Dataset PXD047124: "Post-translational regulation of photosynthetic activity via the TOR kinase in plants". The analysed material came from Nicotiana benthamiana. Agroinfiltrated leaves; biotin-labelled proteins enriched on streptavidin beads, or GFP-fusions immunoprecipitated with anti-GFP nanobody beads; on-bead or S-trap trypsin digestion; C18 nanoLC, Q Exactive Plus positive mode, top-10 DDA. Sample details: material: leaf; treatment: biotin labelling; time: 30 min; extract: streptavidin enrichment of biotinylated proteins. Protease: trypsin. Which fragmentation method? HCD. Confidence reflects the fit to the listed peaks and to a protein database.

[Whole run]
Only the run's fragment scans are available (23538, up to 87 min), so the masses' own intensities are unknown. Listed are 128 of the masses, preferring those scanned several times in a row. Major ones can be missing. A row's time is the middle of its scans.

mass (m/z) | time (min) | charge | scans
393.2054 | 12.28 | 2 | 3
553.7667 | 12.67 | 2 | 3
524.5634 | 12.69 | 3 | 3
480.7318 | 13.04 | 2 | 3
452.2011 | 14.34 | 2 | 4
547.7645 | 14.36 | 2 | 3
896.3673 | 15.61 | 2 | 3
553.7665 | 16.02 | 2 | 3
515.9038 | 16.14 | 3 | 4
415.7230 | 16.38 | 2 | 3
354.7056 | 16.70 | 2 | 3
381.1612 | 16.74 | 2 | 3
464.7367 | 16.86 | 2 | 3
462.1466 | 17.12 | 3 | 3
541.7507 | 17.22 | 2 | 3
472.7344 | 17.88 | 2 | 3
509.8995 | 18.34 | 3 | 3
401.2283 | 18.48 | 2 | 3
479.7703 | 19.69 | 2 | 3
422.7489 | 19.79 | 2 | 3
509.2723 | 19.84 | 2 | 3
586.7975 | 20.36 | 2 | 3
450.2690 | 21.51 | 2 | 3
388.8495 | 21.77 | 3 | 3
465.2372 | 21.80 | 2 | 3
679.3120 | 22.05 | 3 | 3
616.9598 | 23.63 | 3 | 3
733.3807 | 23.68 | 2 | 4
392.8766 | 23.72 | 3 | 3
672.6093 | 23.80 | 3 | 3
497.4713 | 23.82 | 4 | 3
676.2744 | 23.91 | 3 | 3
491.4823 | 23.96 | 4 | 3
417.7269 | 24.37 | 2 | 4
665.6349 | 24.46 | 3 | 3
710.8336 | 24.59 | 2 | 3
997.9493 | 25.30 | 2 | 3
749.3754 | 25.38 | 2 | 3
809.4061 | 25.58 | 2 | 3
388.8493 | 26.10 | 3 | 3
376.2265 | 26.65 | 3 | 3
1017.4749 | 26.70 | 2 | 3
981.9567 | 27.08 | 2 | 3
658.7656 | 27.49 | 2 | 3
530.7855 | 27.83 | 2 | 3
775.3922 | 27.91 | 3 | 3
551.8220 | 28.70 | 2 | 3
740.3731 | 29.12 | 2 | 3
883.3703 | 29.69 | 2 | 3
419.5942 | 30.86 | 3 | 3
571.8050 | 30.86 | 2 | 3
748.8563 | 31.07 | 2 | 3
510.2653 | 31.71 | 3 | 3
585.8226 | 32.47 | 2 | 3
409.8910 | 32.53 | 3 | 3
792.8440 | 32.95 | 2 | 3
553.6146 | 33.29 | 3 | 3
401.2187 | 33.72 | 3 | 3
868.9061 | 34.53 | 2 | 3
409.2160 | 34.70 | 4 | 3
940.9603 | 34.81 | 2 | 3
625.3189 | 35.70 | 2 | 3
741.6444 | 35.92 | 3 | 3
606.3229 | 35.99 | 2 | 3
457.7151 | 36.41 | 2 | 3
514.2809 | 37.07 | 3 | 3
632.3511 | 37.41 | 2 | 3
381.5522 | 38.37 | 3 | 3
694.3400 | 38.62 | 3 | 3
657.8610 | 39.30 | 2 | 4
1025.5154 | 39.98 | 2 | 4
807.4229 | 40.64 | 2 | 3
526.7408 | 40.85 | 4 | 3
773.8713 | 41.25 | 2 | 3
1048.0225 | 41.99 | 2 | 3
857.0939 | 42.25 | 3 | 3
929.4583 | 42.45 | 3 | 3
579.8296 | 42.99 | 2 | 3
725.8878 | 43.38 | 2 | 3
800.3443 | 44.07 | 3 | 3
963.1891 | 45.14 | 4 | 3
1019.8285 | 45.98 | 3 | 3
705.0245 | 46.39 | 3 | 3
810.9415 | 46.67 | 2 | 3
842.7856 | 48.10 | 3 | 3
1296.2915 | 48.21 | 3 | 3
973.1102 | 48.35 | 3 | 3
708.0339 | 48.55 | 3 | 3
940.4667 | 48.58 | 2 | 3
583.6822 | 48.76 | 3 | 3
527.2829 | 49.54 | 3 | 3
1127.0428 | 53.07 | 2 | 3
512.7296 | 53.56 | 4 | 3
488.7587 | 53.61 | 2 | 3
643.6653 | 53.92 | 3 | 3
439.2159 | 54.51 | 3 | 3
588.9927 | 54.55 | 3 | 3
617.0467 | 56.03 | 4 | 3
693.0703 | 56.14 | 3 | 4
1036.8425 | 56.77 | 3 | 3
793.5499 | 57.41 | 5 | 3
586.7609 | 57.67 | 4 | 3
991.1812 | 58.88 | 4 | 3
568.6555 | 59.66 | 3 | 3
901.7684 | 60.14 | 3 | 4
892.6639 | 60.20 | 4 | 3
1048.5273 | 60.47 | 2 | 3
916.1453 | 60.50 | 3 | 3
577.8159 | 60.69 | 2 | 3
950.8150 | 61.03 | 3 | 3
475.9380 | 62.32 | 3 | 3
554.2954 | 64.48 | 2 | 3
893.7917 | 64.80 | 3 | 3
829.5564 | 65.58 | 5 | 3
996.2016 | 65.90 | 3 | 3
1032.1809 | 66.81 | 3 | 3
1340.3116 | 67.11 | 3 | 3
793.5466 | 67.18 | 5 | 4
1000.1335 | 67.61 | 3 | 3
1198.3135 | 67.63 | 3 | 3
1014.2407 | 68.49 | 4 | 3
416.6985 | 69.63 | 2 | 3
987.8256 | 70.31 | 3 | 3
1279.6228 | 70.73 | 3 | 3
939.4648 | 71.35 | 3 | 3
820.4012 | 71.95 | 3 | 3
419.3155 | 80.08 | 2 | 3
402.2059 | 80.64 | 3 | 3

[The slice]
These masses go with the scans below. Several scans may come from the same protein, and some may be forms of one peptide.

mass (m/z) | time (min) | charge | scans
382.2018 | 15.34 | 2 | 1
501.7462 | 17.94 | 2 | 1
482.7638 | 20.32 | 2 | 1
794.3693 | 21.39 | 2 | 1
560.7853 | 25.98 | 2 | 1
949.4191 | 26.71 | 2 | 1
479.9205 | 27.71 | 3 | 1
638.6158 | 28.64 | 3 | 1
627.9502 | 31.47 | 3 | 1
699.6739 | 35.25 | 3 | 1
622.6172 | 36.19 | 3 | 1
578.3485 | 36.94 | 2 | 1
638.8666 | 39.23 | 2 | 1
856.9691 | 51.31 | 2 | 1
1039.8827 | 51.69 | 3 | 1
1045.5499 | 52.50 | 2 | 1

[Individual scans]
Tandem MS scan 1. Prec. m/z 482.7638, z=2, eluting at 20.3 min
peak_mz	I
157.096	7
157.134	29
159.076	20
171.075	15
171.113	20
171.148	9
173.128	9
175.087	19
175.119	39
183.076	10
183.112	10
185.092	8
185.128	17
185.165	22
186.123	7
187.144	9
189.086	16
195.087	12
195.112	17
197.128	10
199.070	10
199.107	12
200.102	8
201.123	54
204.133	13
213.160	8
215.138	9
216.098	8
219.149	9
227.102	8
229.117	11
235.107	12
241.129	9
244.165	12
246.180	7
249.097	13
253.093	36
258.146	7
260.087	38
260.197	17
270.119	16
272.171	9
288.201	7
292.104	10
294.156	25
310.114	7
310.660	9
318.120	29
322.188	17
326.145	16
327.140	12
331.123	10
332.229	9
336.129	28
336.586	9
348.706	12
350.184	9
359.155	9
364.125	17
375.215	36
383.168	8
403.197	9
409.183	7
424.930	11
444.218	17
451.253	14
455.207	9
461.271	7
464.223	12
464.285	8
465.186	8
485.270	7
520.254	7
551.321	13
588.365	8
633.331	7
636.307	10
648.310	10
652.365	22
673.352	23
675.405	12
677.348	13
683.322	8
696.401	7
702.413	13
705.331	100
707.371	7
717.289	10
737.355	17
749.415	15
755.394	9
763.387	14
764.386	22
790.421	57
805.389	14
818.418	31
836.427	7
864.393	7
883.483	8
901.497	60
Best candidate: TRADGFGIK 90%
From: Glycine cleavage system P protein (LOC107783010, A0A1S3Z4R3, Nicotiana tabacum)
Ion assignments: 241.129 (b2-NH3), 260.197 (y2), 444.218 (b4), 464.285 (y4), 648.310 (b6), 705.331 (b7), 707.371 (y7), 790.421 (a8), 818.418 (b8)

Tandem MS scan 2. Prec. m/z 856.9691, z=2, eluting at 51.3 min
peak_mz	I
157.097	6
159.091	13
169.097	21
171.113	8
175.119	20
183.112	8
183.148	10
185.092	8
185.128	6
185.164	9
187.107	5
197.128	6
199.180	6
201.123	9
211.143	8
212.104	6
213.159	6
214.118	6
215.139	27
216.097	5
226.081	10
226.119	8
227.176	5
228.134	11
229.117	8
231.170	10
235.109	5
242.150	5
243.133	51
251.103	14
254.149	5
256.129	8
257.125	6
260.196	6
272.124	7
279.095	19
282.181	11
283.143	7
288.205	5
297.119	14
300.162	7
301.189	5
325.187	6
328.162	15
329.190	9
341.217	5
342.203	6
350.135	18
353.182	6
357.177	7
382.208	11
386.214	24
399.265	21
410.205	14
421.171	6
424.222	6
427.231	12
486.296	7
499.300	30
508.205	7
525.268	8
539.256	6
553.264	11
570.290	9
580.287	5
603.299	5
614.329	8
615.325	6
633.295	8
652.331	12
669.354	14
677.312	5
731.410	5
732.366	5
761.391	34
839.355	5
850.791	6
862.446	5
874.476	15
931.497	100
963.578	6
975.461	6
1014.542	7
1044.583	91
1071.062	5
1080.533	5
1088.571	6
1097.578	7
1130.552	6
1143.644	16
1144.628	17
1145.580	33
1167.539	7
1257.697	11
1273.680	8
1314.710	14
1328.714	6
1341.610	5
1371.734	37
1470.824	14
Best candidate: LEVGGNVLGIFDLGPGR 99%
From: Carotenoid 9,10(9',10')-cleavage dioxygenase 1-like (CCD1, A0A0A7AEQ3, Nicotiana sylvestris)
Ion assignments: 157.097 (int VG), 171.113 (int LG), 175.119 (y1), 185.164 (int VL-CO), 201.123 (int EV-CO), 212.104 (int GPG), 213.159 (int VL), 214.118 (int NV), 215.139 (a2), 229.117 (int EV), 243.133 (b2), 325.187 (int LGPG), 328.162 (int VGGN), 329.190 (y3), 342.203 (b3), 386.214 (y4), 499.300 (y5), 553.264 (b6-NH3), 570.290 (b6), 614.329 (y6), 652.331 (b7-NH3), 669.354 (b7), 761.391 (y7), 874.476 (y8), 931.497 (y9), 1044.583 (y10), 1143.644 (y11), 1257.697 (y12), 1314.710 (y13), 1371.734 (y14)

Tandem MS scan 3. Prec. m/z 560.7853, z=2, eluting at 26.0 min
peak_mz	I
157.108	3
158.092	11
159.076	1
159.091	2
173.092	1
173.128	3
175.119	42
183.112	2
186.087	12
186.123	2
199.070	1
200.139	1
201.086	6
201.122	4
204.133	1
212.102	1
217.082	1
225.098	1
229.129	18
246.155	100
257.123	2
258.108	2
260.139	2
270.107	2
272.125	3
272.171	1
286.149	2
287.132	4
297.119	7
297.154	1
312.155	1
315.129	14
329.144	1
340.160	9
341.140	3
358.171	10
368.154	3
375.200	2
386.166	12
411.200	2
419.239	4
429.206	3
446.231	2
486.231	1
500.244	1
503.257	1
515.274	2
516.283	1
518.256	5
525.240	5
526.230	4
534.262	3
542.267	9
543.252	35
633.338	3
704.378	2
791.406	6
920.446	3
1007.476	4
Best candidate: LSESAVDFPR 99%
From: Carotenoid 9,10(9',10')-cleavage dioxygenase 1-like (CCD1, A0A0A7AEQ3, Nicotiana sylvestris)
Ion assignments: 157.108 (y1-H2O), 158.092 (y1-NH3), 173.128 (a2), 175.119 (y1), 183.112 (b2-H2O), 201.122 (b2), 272.171 (y2), 312.155 (b3-H2O), 419.239 (y3), 534.262 (y4), 633.338 (y5), 704.378 (y6), 791.406 (y7), 920.446 (y8), 1007.476 (y9)

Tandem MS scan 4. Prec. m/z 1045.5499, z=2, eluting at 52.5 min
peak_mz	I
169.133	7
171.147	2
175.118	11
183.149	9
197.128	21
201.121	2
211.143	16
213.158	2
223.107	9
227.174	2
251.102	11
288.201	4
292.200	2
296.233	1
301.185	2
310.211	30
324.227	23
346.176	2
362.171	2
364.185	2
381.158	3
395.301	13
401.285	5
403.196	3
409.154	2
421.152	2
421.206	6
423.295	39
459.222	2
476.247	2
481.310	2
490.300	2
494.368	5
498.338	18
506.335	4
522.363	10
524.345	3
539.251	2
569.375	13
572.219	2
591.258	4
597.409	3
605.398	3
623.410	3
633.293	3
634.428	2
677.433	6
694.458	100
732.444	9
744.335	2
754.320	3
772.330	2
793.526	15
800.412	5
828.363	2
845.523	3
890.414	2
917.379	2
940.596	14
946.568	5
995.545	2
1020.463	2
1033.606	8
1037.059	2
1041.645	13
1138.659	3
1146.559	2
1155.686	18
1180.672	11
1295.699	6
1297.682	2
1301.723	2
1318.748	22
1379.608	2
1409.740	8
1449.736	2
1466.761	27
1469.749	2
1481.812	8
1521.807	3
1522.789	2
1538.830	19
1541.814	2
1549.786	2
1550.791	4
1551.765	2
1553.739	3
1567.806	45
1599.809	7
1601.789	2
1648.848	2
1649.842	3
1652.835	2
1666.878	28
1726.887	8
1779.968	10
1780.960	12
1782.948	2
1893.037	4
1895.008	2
Best candidate: SYIGMGYYNTFVPPVILR 85%
From: Glycine cleavage system P protein (LOC107783010, A0A1S3Z4R3, Nicotiana tabacum)
Ion assignments: 175.118 (y1), 223.107 (a2), 251.102 (b2), 288.201 (y2), 346.176 (b3-H2O), 364.185 (b3), 401.285 (y3), 403.196 (b4-H2O), 409.154 (int GMGY), 421.206 (b4), 591.258 (b6-H2O), 597.409 (y5), 677.433 (y6-NH3), 694.458 (y6), 744.335 (a7), 754.320 (b7-H2O), 772.330 (b7), 793.526 (y7), 917.379 (b8-H2O), 940.596 (y8), 1041.645 (y9), 1138.659 (y10-NH3), 1155.686 (y10), 1301.723 (y11-NH3), 1318.748 (y11), 1481.812 (y12), 1521.807 (y13-NH3), 1538.830 (y13), 1652.835 (y14-NH3), 1726.887 (y15)
Probably co-isolated: VPIIVTGNDFSTLYAPLIR (2+, m/z 1045.09): 197.128 (b2), 310.211 (b3), 423.295 (b4), 498.338 (y4), 522.363 (b5), 569.375 (y5), 623.410 (b6), 845.523 (y7), 946.568 (y8), 1033.606 (y9), 1180.672 (y10), 1295.699 (y11), 1409.740 (y12), 1466.761 (y13), 1567.806 (y14), 1666.878 (y15), 1779.968 (y16), 1893.037 (y17)

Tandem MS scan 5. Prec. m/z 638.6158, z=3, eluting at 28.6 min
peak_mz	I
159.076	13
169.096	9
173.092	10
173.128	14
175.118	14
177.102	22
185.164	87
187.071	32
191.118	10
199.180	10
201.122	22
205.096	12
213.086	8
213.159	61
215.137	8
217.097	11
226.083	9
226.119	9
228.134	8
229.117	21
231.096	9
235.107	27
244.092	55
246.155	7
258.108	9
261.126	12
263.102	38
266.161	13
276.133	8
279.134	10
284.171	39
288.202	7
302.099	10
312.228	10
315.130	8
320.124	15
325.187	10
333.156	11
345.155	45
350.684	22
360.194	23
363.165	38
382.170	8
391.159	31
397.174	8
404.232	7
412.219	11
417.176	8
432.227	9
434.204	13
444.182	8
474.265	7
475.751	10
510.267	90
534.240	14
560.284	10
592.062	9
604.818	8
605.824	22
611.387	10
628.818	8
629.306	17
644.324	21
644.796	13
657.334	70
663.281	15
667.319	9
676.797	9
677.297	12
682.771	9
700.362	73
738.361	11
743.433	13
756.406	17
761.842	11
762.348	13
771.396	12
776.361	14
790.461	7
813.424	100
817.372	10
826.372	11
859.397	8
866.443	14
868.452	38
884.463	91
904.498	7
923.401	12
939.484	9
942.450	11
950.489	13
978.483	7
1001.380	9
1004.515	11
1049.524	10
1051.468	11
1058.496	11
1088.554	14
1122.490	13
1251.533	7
Best candidate: FDEGLTEAQM[Oxidation]IEHM[Dioxidation]SK 40%
From: Glycine cleavage system P protein (LOC107783010, A0A1S3Z4R3, Nicotiana tabacum), if the peptide is right
Ion assignments: 235.107 (a2), 263.102 (b2), 397.174 (y3), 534.240 (y4), 644.796 (y11-CH4SO++), 663.281 (y5), 676.797 (y11++), 677.297 (y11++ iso1), 761.842 (y13++), 762.348 (y13++ iso1), 776.361 (y6), 817.372 (y14-H2O++), 826.372 (y14++), 859.397 (y7-CH4SO), 923.401 (y7), 1051.468 (y8), 1058.496 (y9-CH4SO), 1122.490 (y9), 1251.533 (b11)

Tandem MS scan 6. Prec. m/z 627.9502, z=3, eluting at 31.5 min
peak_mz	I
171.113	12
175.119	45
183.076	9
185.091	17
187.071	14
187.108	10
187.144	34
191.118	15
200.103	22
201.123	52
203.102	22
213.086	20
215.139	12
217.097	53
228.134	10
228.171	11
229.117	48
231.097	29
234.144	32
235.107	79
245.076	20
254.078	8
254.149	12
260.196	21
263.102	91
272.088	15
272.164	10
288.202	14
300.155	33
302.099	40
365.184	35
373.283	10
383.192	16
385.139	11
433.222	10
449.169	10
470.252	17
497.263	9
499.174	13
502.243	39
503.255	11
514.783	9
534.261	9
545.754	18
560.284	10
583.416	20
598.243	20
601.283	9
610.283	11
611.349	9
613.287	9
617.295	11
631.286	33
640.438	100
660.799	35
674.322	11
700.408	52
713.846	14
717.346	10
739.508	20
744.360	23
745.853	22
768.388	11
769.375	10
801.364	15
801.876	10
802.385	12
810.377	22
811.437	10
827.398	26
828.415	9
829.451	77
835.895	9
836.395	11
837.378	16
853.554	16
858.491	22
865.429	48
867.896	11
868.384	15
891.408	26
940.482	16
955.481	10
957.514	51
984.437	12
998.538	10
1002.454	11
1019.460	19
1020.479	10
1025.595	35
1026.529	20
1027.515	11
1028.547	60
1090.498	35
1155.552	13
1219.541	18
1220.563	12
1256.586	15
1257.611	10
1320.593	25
Best candidate: FDEGLTEAQM[Oxidation]IEHMSK 99%
From: Glycine cleavage system P protein (LOC107783010, A0A1S3Z4R3, Nicotiana tabacum)
Ion assignments: 234.144 (y2), 235.107 (a2), 263.102 (b2), 300.155 (int EGL), 302.099 (int DEG), 365.184 (y3), 449.169 (b4), 502.243 (y4), 545.754 (y9++), 610.283 (y10++), 631.286 (y5), 660.799 (y11++), 717.346 (y12++), 744.360 (y6), 745.853 (y13++), 801.364 (y14-H2O++), 810.377 (y14++), 867.896 (y15++), 891.408 (y7), 1019.460 (y8), 1090.498 (y9), 1155.552 (y10-CH4SO), 1219.541 (y10), 1256.586 (y11-CH4SO), 1320.593 (y11)

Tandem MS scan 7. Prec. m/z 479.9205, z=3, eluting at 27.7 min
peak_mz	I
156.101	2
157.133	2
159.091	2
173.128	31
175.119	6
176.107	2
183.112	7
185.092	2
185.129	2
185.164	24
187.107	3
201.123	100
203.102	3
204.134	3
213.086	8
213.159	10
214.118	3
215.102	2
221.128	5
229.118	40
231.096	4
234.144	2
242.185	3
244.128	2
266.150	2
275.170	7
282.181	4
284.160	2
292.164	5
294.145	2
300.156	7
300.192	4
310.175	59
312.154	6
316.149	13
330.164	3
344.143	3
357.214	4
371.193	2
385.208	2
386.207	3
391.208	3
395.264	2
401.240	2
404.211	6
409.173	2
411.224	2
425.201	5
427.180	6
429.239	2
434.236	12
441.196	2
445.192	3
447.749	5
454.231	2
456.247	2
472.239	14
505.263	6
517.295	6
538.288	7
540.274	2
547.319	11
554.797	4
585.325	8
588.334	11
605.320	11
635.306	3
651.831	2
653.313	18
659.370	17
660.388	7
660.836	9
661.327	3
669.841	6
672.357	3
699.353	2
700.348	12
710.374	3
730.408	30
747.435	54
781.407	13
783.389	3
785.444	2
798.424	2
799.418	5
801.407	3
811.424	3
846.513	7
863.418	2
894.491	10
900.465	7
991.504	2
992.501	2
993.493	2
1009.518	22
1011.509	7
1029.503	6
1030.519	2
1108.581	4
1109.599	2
Best candidate: VETVDLKDIDYK 99%
From: Glycine cleavage system P protein (LOC107783010, A0A1S3Z4R3, Nicotiana tabacum)
Ion assignments: 187.107 (int VD-CO), 201.123 (a2), 203.102 (int ET-CO), 213.086 (int ET-H2O), 215.102 (int VD), 229.118 (b2), 231.096 (int ET), 242.185 (int LK), 244.128 (int KD), 292.164 (y2-H2O), 310.175 (y2), 312.154 (b3-H2O), 316.149 (int TVD), 330.164 (b3), 344.143 (int DID), 357.214 (int DLK), 391.208 (y6++), 411.224 (b4-H2O), 425.201 (y3), 445.192 (int ETVD), 447.749 (y7++), 472.239 (int DLKD), 505.263 (y8++), 538.288 (y4), 554.797 (y9++), 605.320 (y10++), 635.306 (y5-H2O), 653.313 (y5), 660.836 (y11-H2O++), 661.327 (y11-NH3++), 669.841 (y11++), 781.407 (y6), 785.444 (b7), 894.491 (y7), 900.465 (b8), 991.504 (y8-H2O), 992.501 (y8-H2O iso1), 1009.518 (y8), 1108.581 (y9)
Probably co-isolated: DLAAAIEAGK (2+, m/z 479.76): 204.134 (y2), 275.170 (y3), 300.156 (b3), 371.193 (b4), 404.211 (y4), 517.295 (y5), 588.334 (y6), 659.370 (y7), 730.408 (y8)

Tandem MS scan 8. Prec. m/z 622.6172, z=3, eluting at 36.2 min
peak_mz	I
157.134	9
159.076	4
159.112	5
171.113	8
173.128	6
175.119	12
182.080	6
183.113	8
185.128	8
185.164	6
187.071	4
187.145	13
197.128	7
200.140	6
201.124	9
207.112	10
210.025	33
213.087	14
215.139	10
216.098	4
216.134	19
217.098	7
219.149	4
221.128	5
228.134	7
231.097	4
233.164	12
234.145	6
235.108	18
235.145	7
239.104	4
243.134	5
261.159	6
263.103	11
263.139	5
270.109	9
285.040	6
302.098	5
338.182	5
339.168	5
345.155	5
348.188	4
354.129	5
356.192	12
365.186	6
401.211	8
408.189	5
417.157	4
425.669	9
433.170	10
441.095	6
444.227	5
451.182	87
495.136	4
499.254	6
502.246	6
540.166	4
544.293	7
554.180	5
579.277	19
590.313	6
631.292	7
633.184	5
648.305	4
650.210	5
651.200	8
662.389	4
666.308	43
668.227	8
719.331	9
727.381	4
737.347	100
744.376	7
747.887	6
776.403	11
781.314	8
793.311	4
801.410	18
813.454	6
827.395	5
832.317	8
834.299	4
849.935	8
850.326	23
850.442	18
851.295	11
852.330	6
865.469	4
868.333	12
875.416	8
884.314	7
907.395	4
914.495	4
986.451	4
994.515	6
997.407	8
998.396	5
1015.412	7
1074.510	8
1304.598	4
Relative to scan 6, this peptide measures about 16.00 Da lighter. Shared peaks include that scan's b2, y2, y3, y4, y5 and y6. Shifted by that mass: that scan's y7 to 875.416, y9 to 1074.510, y11 to 1304.598.
Best candidate: FDEGLTEAQMIEHMSK 90%
From: Glycine cleavage system P protein (LOC107783010, A0A1S3Z4R3, Nicotiana tabacum)
Ion assignments: 216.134 (y2-H2O), 234.145 (y2), 235.108 (a2), 263.103 (b2), 365.186 (y3), 502.246 (y4), 631.292 (y5), 744.376 (y6), 875.416 (y7), 986.451 (y8-NH3), 1074.510 (y9), 1304.598 (y11)

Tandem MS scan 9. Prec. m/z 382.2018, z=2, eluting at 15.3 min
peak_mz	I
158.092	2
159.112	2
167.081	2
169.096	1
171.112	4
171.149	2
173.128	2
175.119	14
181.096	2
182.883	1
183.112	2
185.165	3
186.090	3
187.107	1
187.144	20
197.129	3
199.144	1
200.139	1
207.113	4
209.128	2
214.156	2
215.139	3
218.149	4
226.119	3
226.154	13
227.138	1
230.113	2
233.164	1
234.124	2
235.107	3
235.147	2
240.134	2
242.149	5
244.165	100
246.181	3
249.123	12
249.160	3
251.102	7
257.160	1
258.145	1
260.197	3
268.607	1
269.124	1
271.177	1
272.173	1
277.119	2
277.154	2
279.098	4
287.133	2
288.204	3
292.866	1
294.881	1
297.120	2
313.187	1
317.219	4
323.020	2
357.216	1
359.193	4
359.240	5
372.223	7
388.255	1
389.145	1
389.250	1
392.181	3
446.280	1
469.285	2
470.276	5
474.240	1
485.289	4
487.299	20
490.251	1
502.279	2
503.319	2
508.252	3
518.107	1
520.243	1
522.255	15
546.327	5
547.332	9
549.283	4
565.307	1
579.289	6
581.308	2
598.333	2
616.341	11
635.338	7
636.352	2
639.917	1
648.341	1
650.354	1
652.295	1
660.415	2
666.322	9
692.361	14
Best candidate: AIGYDPK 80%; AGIYDPK 5%
The order of two neighbouring residues is in doubt.
From: Subtilisin-like protease (LOC104236462, A0A1U7XCT9, Nicotiana sylvestris), if the peptide is right
Ion assignments, assuming the first: 214.156 (a3), 226.154 (y2-H2O), 227.138 (y2-NH3), 242.149 (b3), 244.165 (y2), 359.193 (y3), 520.243 (b5), 522.255 (y4), 692.361 (y6)

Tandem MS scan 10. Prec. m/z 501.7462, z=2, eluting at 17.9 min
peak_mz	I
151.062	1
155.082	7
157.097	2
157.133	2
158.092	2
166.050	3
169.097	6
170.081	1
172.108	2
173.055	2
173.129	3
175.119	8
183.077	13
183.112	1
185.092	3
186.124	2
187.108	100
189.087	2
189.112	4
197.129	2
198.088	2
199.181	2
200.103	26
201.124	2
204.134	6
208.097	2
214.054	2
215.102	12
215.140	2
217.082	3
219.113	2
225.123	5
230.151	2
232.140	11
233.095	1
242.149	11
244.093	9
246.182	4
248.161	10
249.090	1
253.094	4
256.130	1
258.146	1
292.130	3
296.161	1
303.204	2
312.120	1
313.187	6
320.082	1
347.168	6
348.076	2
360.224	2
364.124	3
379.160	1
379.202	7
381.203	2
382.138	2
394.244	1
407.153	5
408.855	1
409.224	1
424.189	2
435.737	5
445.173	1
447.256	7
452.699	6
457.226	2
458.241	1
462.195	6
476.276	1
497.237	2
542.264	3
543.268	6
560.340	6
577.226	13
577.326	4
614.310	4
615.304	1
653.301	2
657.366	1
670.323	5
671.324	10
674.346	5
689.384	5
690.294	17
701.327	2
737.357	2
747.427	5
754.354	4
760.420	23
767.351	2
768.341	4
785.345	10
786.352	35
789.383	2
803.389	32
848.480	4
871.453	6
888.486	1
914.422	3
Best candidate: AQLLDDDGR 99%
From: V-type proton ATPase subunit H (LOC104239628, A0A1U7XNY3, Nicotiana sylvestris)
Ion assignments: 158.092 (y1-NH3), 172.108 (a2), 175.119 (y1), 183.077 (b2-NH3), 200.103 (b2), 232.140 (y2), 296.161 (b3-NH3), 313.187 (b3), 347.168 (y3), 457.226 (y8-H2O++), 462.195 (y4), 577.226 (y5), 803.389 (y7), 914.422 (y8-NH3)
Probably co-isolated: LQAEISNVK (2+, m/z 501.28): 242.149 (b2), 246.182 (y2), 360.224 (y3), 447.256 (y4), 560.340 (y5), 689.384 (y6), 760.420 (y7)

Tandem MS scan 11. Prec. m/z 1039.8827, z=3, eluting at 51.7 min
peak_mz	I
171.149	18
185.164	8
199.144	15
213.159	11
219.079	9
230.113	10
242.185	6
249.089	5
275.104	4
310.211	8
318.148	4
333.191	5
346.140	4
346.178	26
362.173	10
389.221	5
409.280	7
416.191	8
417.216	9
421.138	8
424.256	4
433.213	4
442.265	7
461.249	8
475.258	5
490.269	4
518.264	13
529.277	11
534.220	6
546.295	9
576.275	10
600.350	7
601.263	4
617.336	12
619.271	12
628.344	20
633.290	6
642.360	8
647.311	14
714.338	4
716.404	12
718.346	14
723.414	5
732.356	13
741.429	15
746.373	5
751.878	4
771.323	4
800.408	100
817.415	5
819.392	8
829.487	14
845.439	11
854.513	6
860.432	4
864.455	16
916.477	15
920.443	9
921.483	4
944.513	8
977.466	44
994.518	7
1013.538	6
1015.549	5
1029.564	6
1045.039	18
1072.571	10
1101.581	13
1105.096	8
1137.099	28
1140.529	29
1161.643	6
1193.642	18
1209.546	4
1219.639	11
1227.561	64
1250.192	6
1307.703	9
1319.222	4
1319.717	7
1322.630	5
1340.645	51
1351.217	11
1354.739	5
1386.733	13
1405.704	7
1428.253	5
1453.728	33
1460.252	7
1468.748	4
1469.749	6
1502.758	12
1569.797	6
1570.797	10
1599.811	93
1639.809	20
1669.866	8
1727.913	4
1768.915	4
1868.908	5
Best candidate: VVM[Oxidation]ASDLLALTM[Oxidation]LKPPGEFGADIVVGSAQR 99%
From: Glycine cleavage system P protein (LOC107783010, A0A1S3Z4R3, Nicotiana tabacum)
Ion assignments: 171.149 (a2), 185.164 (int IV-CO), 199.144 (b2), 213.159 (int IV), 219.079 (int M[Oxidation]A), 242.185 (int LK), 249.089 (int TM[Oxidation]), 318.148 (int VM[Oxidation]A), 346.178 (b3), 362.173 (int LTM[Oxidation]), 389.221 (a4), 417.216 (b4), 421.138 (int M[Oxidation]ASD), 433.213 (int ALTM[Oxidation]), 461.249 (y4), 475.258 (int LTM[Oxidation]L), 490.269 (int TM[Oxidation]LK), 518.264 (y5), 601.263 (b6-H2O), 617.336 (y6), 619.271 (b6), 716.404 (y7), 732.356 (b7), 751.878 (y15++), 800.408 (y16++), 829.487 (y8), 845.439 (b8), 864.455 (y17++), 916.477 (b9), 944.513 (y9), 994.518 (y19++), 1015.549 (y10), 1029.564 (b10), 1045.039 (y20++), 1072.571 (y11), 1101.581 (y21++), 1105.096 (y22-CH4SO++), 1137.099 (y22++), 1161.643 (y23-CH4SO++), 1193.642 (y23++), 1219.639 (y12), 1250.192 (y24++), 1307.703 (y25++), 1351.217 (y26++), 1354.739 (y27-CH4SO++), 1386.733 (y27++), 1405.704 (y14), 1428.253 (y28-CH4SO++), 1460.252 (y28++), 1502.758 (y15), 1599.811 (y16), 1727.913 (y17)

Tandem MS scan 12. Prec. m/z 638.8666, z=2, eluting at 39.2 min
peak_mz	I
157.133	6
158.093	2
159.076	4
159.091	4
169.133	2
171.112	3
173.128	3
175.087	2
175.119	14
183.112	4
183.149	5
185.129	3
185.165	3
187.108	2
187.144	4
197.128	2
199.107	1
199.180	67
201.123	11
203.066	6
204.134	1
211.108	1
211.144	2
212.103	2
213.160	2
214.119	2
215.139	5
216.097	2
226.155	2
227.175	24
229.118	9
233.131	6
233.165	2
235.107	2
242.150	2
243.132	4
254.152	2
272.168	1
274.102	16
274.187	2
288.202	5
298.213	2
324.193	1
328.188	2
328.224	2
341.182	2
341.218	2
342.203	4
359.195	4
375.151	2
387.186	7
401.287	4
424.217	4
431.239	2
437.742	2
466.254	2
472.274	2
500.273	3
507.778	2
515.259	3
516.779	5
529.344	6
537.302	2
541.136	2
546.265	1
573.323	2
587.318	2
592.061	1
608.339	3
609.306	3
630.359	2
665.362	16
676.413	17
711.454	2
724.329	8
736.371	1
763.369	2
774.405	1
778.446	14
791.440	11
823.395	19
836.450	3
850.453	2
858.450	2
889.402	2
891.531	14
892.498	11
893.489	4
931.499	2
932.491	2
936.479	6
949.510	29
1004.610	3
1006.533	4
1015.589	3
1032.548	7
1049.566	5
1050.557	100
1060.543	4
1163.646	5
Best candidate: LITGTDFQLLR 99%
From: V-type proton ATPase subunit H (LOC104239628, A0A1U7XNY3, Nicotiana sylvestris)
Ion assignments: 158.093 (y1-NH3), 159.076 (int TG), 175.119 (y1), 187.144 (int IT-CO), 197.128 (int IT-H2O), 199.180 (a2), 215.139 (int IT), 227.175 (b2), 242.150 (int QL), 274.102 (int GTD), 288.202 (y2), 328.224 (b3), 375.151 (int TGTD), 401.287 (y3), 437.742 (y7-H2O++), 466.254 (y8-H2O++), 516.779 (y9-H2O++), 529.344 (y4), 573.323 (y10-H2O++), 630.359 (precursor-NH3++), 676.413 (y5), 791.440 (y6), 931.499 (y8-H2O), 932.491 (y8-NH3), 949.510 (y8), 1032.548 (y9-H2O), 1050.557 (y9), 1163.646 (y10)

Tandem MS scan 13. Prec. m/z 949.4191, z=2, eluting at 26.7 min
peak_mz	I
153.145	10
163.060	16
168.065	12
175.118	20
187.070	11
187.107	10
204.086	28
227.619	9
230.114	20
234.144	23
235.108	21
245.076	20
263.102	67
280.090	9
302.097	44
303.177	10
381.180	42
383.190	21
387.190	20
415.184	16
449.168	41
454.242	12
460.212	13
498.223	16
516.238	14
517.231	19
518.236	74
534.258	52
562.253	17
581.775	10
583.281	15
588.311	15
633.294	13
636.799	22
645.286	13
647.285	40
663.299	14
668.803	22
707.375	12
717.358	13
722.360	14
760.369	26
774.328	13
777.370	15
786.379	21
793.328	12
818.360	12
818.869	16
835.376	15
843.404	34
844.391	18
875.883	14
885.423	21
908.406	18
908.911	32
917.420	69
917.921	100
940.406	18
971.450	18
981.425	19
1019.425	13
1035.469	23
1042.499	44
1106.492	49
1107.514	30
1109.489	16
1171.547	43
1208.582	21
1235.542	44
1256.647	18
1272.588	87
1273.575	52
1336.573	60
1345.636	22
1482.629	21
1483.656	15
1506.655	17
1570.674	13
Against scan 6, this peptide measures about 15.99 Da heavier. Shared peaks include that scan's b2, b4 and y2. Shifted by that mass: scan 6's y3 to 381.180, y4 to 518.236, y5 to 647.285, y6 to 760.369, y8 to 1035.469.
Best candidate: FDEGLTEAQM[Oxidation]IEHM[Oxidation]SK 99%
From: Glycine cleavage system P protein (LOC107783010, A0A1S3Z4R3, Nicotiana tabacum)
Ion assignments: 234.144 (y2), 235.108 (a2), 263.102 (b2), 302.097 (int DEG), 381.180 (y3), 415.184 (int DEGL), 449.168 (b4), 454.242 (y4-CH4SO), 518.236 (y4), 534.258 (a5), 562.253 (b5), 583.281 (y5-CH4SO), 636.799 (y11-CH4SO++), 645.286 (b6-H2O), 647.285 (y5), 663.299 (b6), 668.803 (y11++), 760.369 (y6), 774.328 (b7-H2O), 818.360 (y14++), 818.869 (y14++ iso1), 843.404 (y7-CH4SO), 875.883 (y15++), 917.420 (precursor-CH4SO++), 917.921 (precursor-CH4SO++ iso1), 940.406 (precursor-H2O++), 1035.469 (y8), 1042.499 (y9-CH4SO), 1106.492 (y9), 1171.547 (y10-CH4SO), 1235.542 (y10), 1272.588 (y11-CH4SO), 1336.573 (y11)

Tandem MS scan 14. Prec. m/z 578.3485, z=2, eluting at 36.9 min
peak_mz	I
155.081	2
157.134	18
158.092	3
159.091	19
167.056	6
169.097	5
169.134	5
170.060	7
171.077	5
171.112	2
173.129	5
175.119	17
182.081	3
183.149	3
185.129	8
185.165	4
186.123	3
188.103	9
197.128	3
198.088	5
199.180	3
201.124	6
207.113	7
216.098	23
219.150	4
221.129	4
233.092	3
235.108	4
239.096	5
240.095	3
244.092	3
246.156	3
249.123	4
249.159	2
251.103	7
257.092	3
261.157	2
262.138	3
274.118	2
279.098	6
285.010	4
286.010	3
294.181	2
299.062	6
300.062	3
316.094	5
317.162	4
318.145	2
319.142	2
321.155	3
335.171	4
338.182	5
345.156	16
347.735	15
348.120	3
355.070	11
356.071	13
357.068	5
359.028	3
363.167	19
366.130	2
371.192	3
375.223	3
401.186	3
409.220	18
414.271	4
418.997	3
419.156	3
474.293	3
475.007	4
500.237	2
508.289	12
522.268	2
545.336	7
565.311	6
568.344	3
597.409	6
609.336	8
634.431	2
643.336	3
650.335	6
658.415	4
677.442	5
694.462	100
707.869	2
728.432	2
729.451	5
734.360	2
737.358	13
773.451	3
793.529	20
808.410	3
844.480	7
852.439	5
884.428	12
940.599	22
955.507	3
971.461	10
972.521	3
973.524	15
Compared with scan 4, this peptide measures about 934.40 Da lighter. Shared peaks include that scan's y1, y5, y6, y7 and y8.
Best candidate: NTFVPPVILR 99%
From: Glycine cleavage system P protein (LOC107783010, A0A1S3Z4R3, Nicotiana tabacum)
Ion assignments: 158.092 (y1-NH3), 175.119 (y1), 188.103 (a2), 198.088 (b2-H2O), 216.098 (b2), 294.181 (int VPP), 335.171 (a3), 345.156 (b3-H2O), 347.735 (y6++), 363.167 (b3), 597.409 (y5), 677.442 (y6-NH3), 694.462 (y6), 793.529 (y7), 940.599 (y8)

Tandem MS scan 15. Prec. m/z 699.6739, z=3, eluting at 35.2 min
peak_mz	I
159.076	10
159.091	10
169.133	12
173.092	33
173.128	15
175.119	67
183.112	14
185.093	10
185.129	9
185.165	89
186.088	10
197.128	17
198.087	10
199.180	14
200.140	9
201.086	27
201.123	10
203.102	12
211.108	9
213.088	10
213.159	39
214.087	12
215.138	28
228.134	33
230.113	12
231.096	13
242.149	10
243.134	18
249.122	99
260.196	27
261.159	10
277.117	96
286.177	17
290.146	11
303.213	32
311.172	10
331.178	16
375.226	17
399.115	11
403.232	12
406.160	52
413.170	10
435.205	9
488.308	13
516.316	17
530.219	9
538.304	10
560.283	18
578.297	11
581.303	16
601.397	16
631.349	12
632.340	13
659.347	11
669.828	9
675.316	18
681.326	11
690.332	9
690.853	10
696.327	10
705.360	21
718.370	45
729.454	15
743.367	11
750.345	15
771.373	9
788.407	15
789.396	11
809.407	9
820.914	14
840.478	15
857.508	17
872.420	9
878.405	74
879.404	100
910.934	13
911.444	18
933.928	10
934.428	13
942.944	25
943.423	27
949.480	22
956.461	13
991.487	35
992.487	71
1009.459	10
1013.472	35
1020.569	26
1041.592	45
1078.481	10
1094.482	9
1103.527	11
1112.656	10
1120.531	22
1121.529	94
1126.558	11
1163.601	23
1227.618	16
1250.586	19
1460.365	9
Best candidate: VLEDGDLQTLGM[Oxidation]LDYDKR 99%
From: Carotenoid 9,10(9',10')-cleavage dioxygenase 1-like (CCD1, A0A0A7AEQ3, Nicotiana sylvestris)
Ion assignments: 175.119 (y1), 185.165 (a2), 213.159 (b2), 303.213 (y2), 581.303 (y4), 669.828 (y11-NH3++), 696.327 (y5), 809.407 (y6), 820.914 (y14++), 878.405 (y15++), 910.934 (y16-CH4SO++), 933.928 (y16-H2O++), 934.428 (y16-NH3++), 942.944 (y16++), 956.461 (y7), 1013.472 (y8), 1126.558 (y9), 1163.601 (y10-CH4SO), 1227.618 (y10)
Probably co-isolated: FEELC[Carbamidomethyl]SDLLDR (2+, m/z 698.82): 277.117 (b2), 290.146 (y2), 403.232 (y3), 406.160 (b3), 516.316 (y4), 718.370 (y6), 991.487 (y8), 1120.531 (y9)

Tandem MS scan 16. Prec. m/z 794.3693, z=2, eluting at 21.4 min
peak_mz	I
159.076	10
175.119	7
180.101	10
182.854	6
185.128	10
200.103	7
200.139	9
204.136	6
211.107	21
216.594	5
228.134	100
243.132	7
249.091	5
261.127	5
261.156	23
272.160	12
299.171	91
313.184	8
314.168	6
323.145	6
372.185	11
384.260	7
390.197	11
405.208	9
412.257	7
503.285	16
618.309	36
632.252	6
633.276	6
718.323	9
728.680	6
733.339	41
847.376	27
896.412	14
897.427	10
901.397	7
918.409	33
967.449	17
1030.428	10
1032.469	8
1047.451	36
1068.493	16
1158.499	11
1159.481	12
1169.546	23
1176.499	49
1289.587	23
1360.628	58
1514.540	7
Best candidate: SALM[Oxidation]TTAYNVDNSGK 99%
From: Subtilisin-like protease (LOC104236462, A0A1U7XCT9, Nicotiana sylvestris)
Ion assignments: 159.076 (b2), 204.136 (y2), 272.160 (b3), 405.208 (y4), 733.339 (y7), 896.412 (y8), 967.449 (y9), 1068.493 (b10), 1169.546 (y11)

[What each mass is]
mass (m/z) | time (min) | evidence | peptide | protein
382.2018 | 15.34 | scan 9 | AIGYDPK (uncertain) | Subtilisin-like protease (A0A1U7XCT9), if the peptide is right
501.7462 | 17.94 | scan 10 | AQLLDDDGR | V-type proton ATPase subunit H (A0A1U7XNY3)
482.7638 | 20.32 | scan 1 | TRADGFGIK | Glycine cleavage system P protein (A0A1S3Z4R3)
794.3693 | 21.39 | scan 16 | SALM[Oxidation]TTAYNVDNSGK | Subtilisin-like protease (A0A1U7XCT9)
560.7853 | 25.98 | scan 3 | LSESAVDFPR | CCD1
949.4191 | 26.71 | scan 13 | FDEGLTEAQM[Oxidation]IEHM[Oxidation]SK | Glycine cleavage system P protein (A0A1S3Z4R3)
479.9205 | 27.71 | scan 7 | VETVDLKDIDYK | Glycine cleavage system P protein (A0A1S3Z4R3)
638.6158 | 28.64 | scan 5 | FDEGLTEAQM[Oxidation]IEHM[Dioxidation]SK (only a guess) | Glycine cleavage system P protein (A0A1S3Z4R3), if the peptide is right
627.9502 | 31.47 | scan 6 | FDEGLTEAQM[Oxidation]IEHMSK | Glycine cleavage system P protein (A0A1S3Z4R3)
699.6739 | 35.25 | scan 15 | VLEDGDLQTLGM[Oxidation]LDYDKR | CCD1
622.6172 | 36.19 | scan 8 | FDEGLTEAQMIEHMSK | Glycine cleavage system P protein (A0A1S3Z4R3)
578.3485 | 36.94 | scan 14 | NTFVPPVILR | Glycine cleavage system P protein (A0A1S3Z4R3)
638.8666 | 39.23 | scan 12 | LITGTDFQLLR | V-type proton ATPase subunit H (A0A1U7XNY3)
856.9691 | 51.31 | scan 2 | LEVGGNVLGIFDLGPGR | CCD1
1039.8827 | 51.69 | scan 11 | VVM[Oxidation]ASDLLALTM[Oxidation]LKPPGEFGADIVVGSAQR | Glycine cleavage system P protein (A0A1S3Z4R3)
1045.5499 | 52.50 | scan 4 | SYIGMGYYNTFVPPVILR | Glycine cleavage system P protein (A0A1S3Z4R3)

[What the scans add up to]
- Scans 1, 4, 6, 7, 8, 11, 13 and 14: 6 peptides of Glycine cleavage system P protein (LOC107783010, A0A1S3Z4R3, Nicotiana tabacum). These scans cover residues 132-147, 157-174, 262-282 and 317-346 of its 1046 residues. Scan 5 may belong here too.
- Scans 2, 3 and 15: 3 peptides of Carotenoid 9,10(9',10')-cleavage dioxygenase 1-like (CCD1, A0A0A7AEQ3, Nicotiana sylvestris). These scans cover residues 199-216, 397-406 and 449-465 of its 544 residues.
- Scans 10 and 12: 2 peptides of V-type proton ATPase subunit H (LOC104239628, A0A1U7XNY3, Nicotiana sylvestris). These scans cover residues 28-38 and 49-57 of its 454 residues.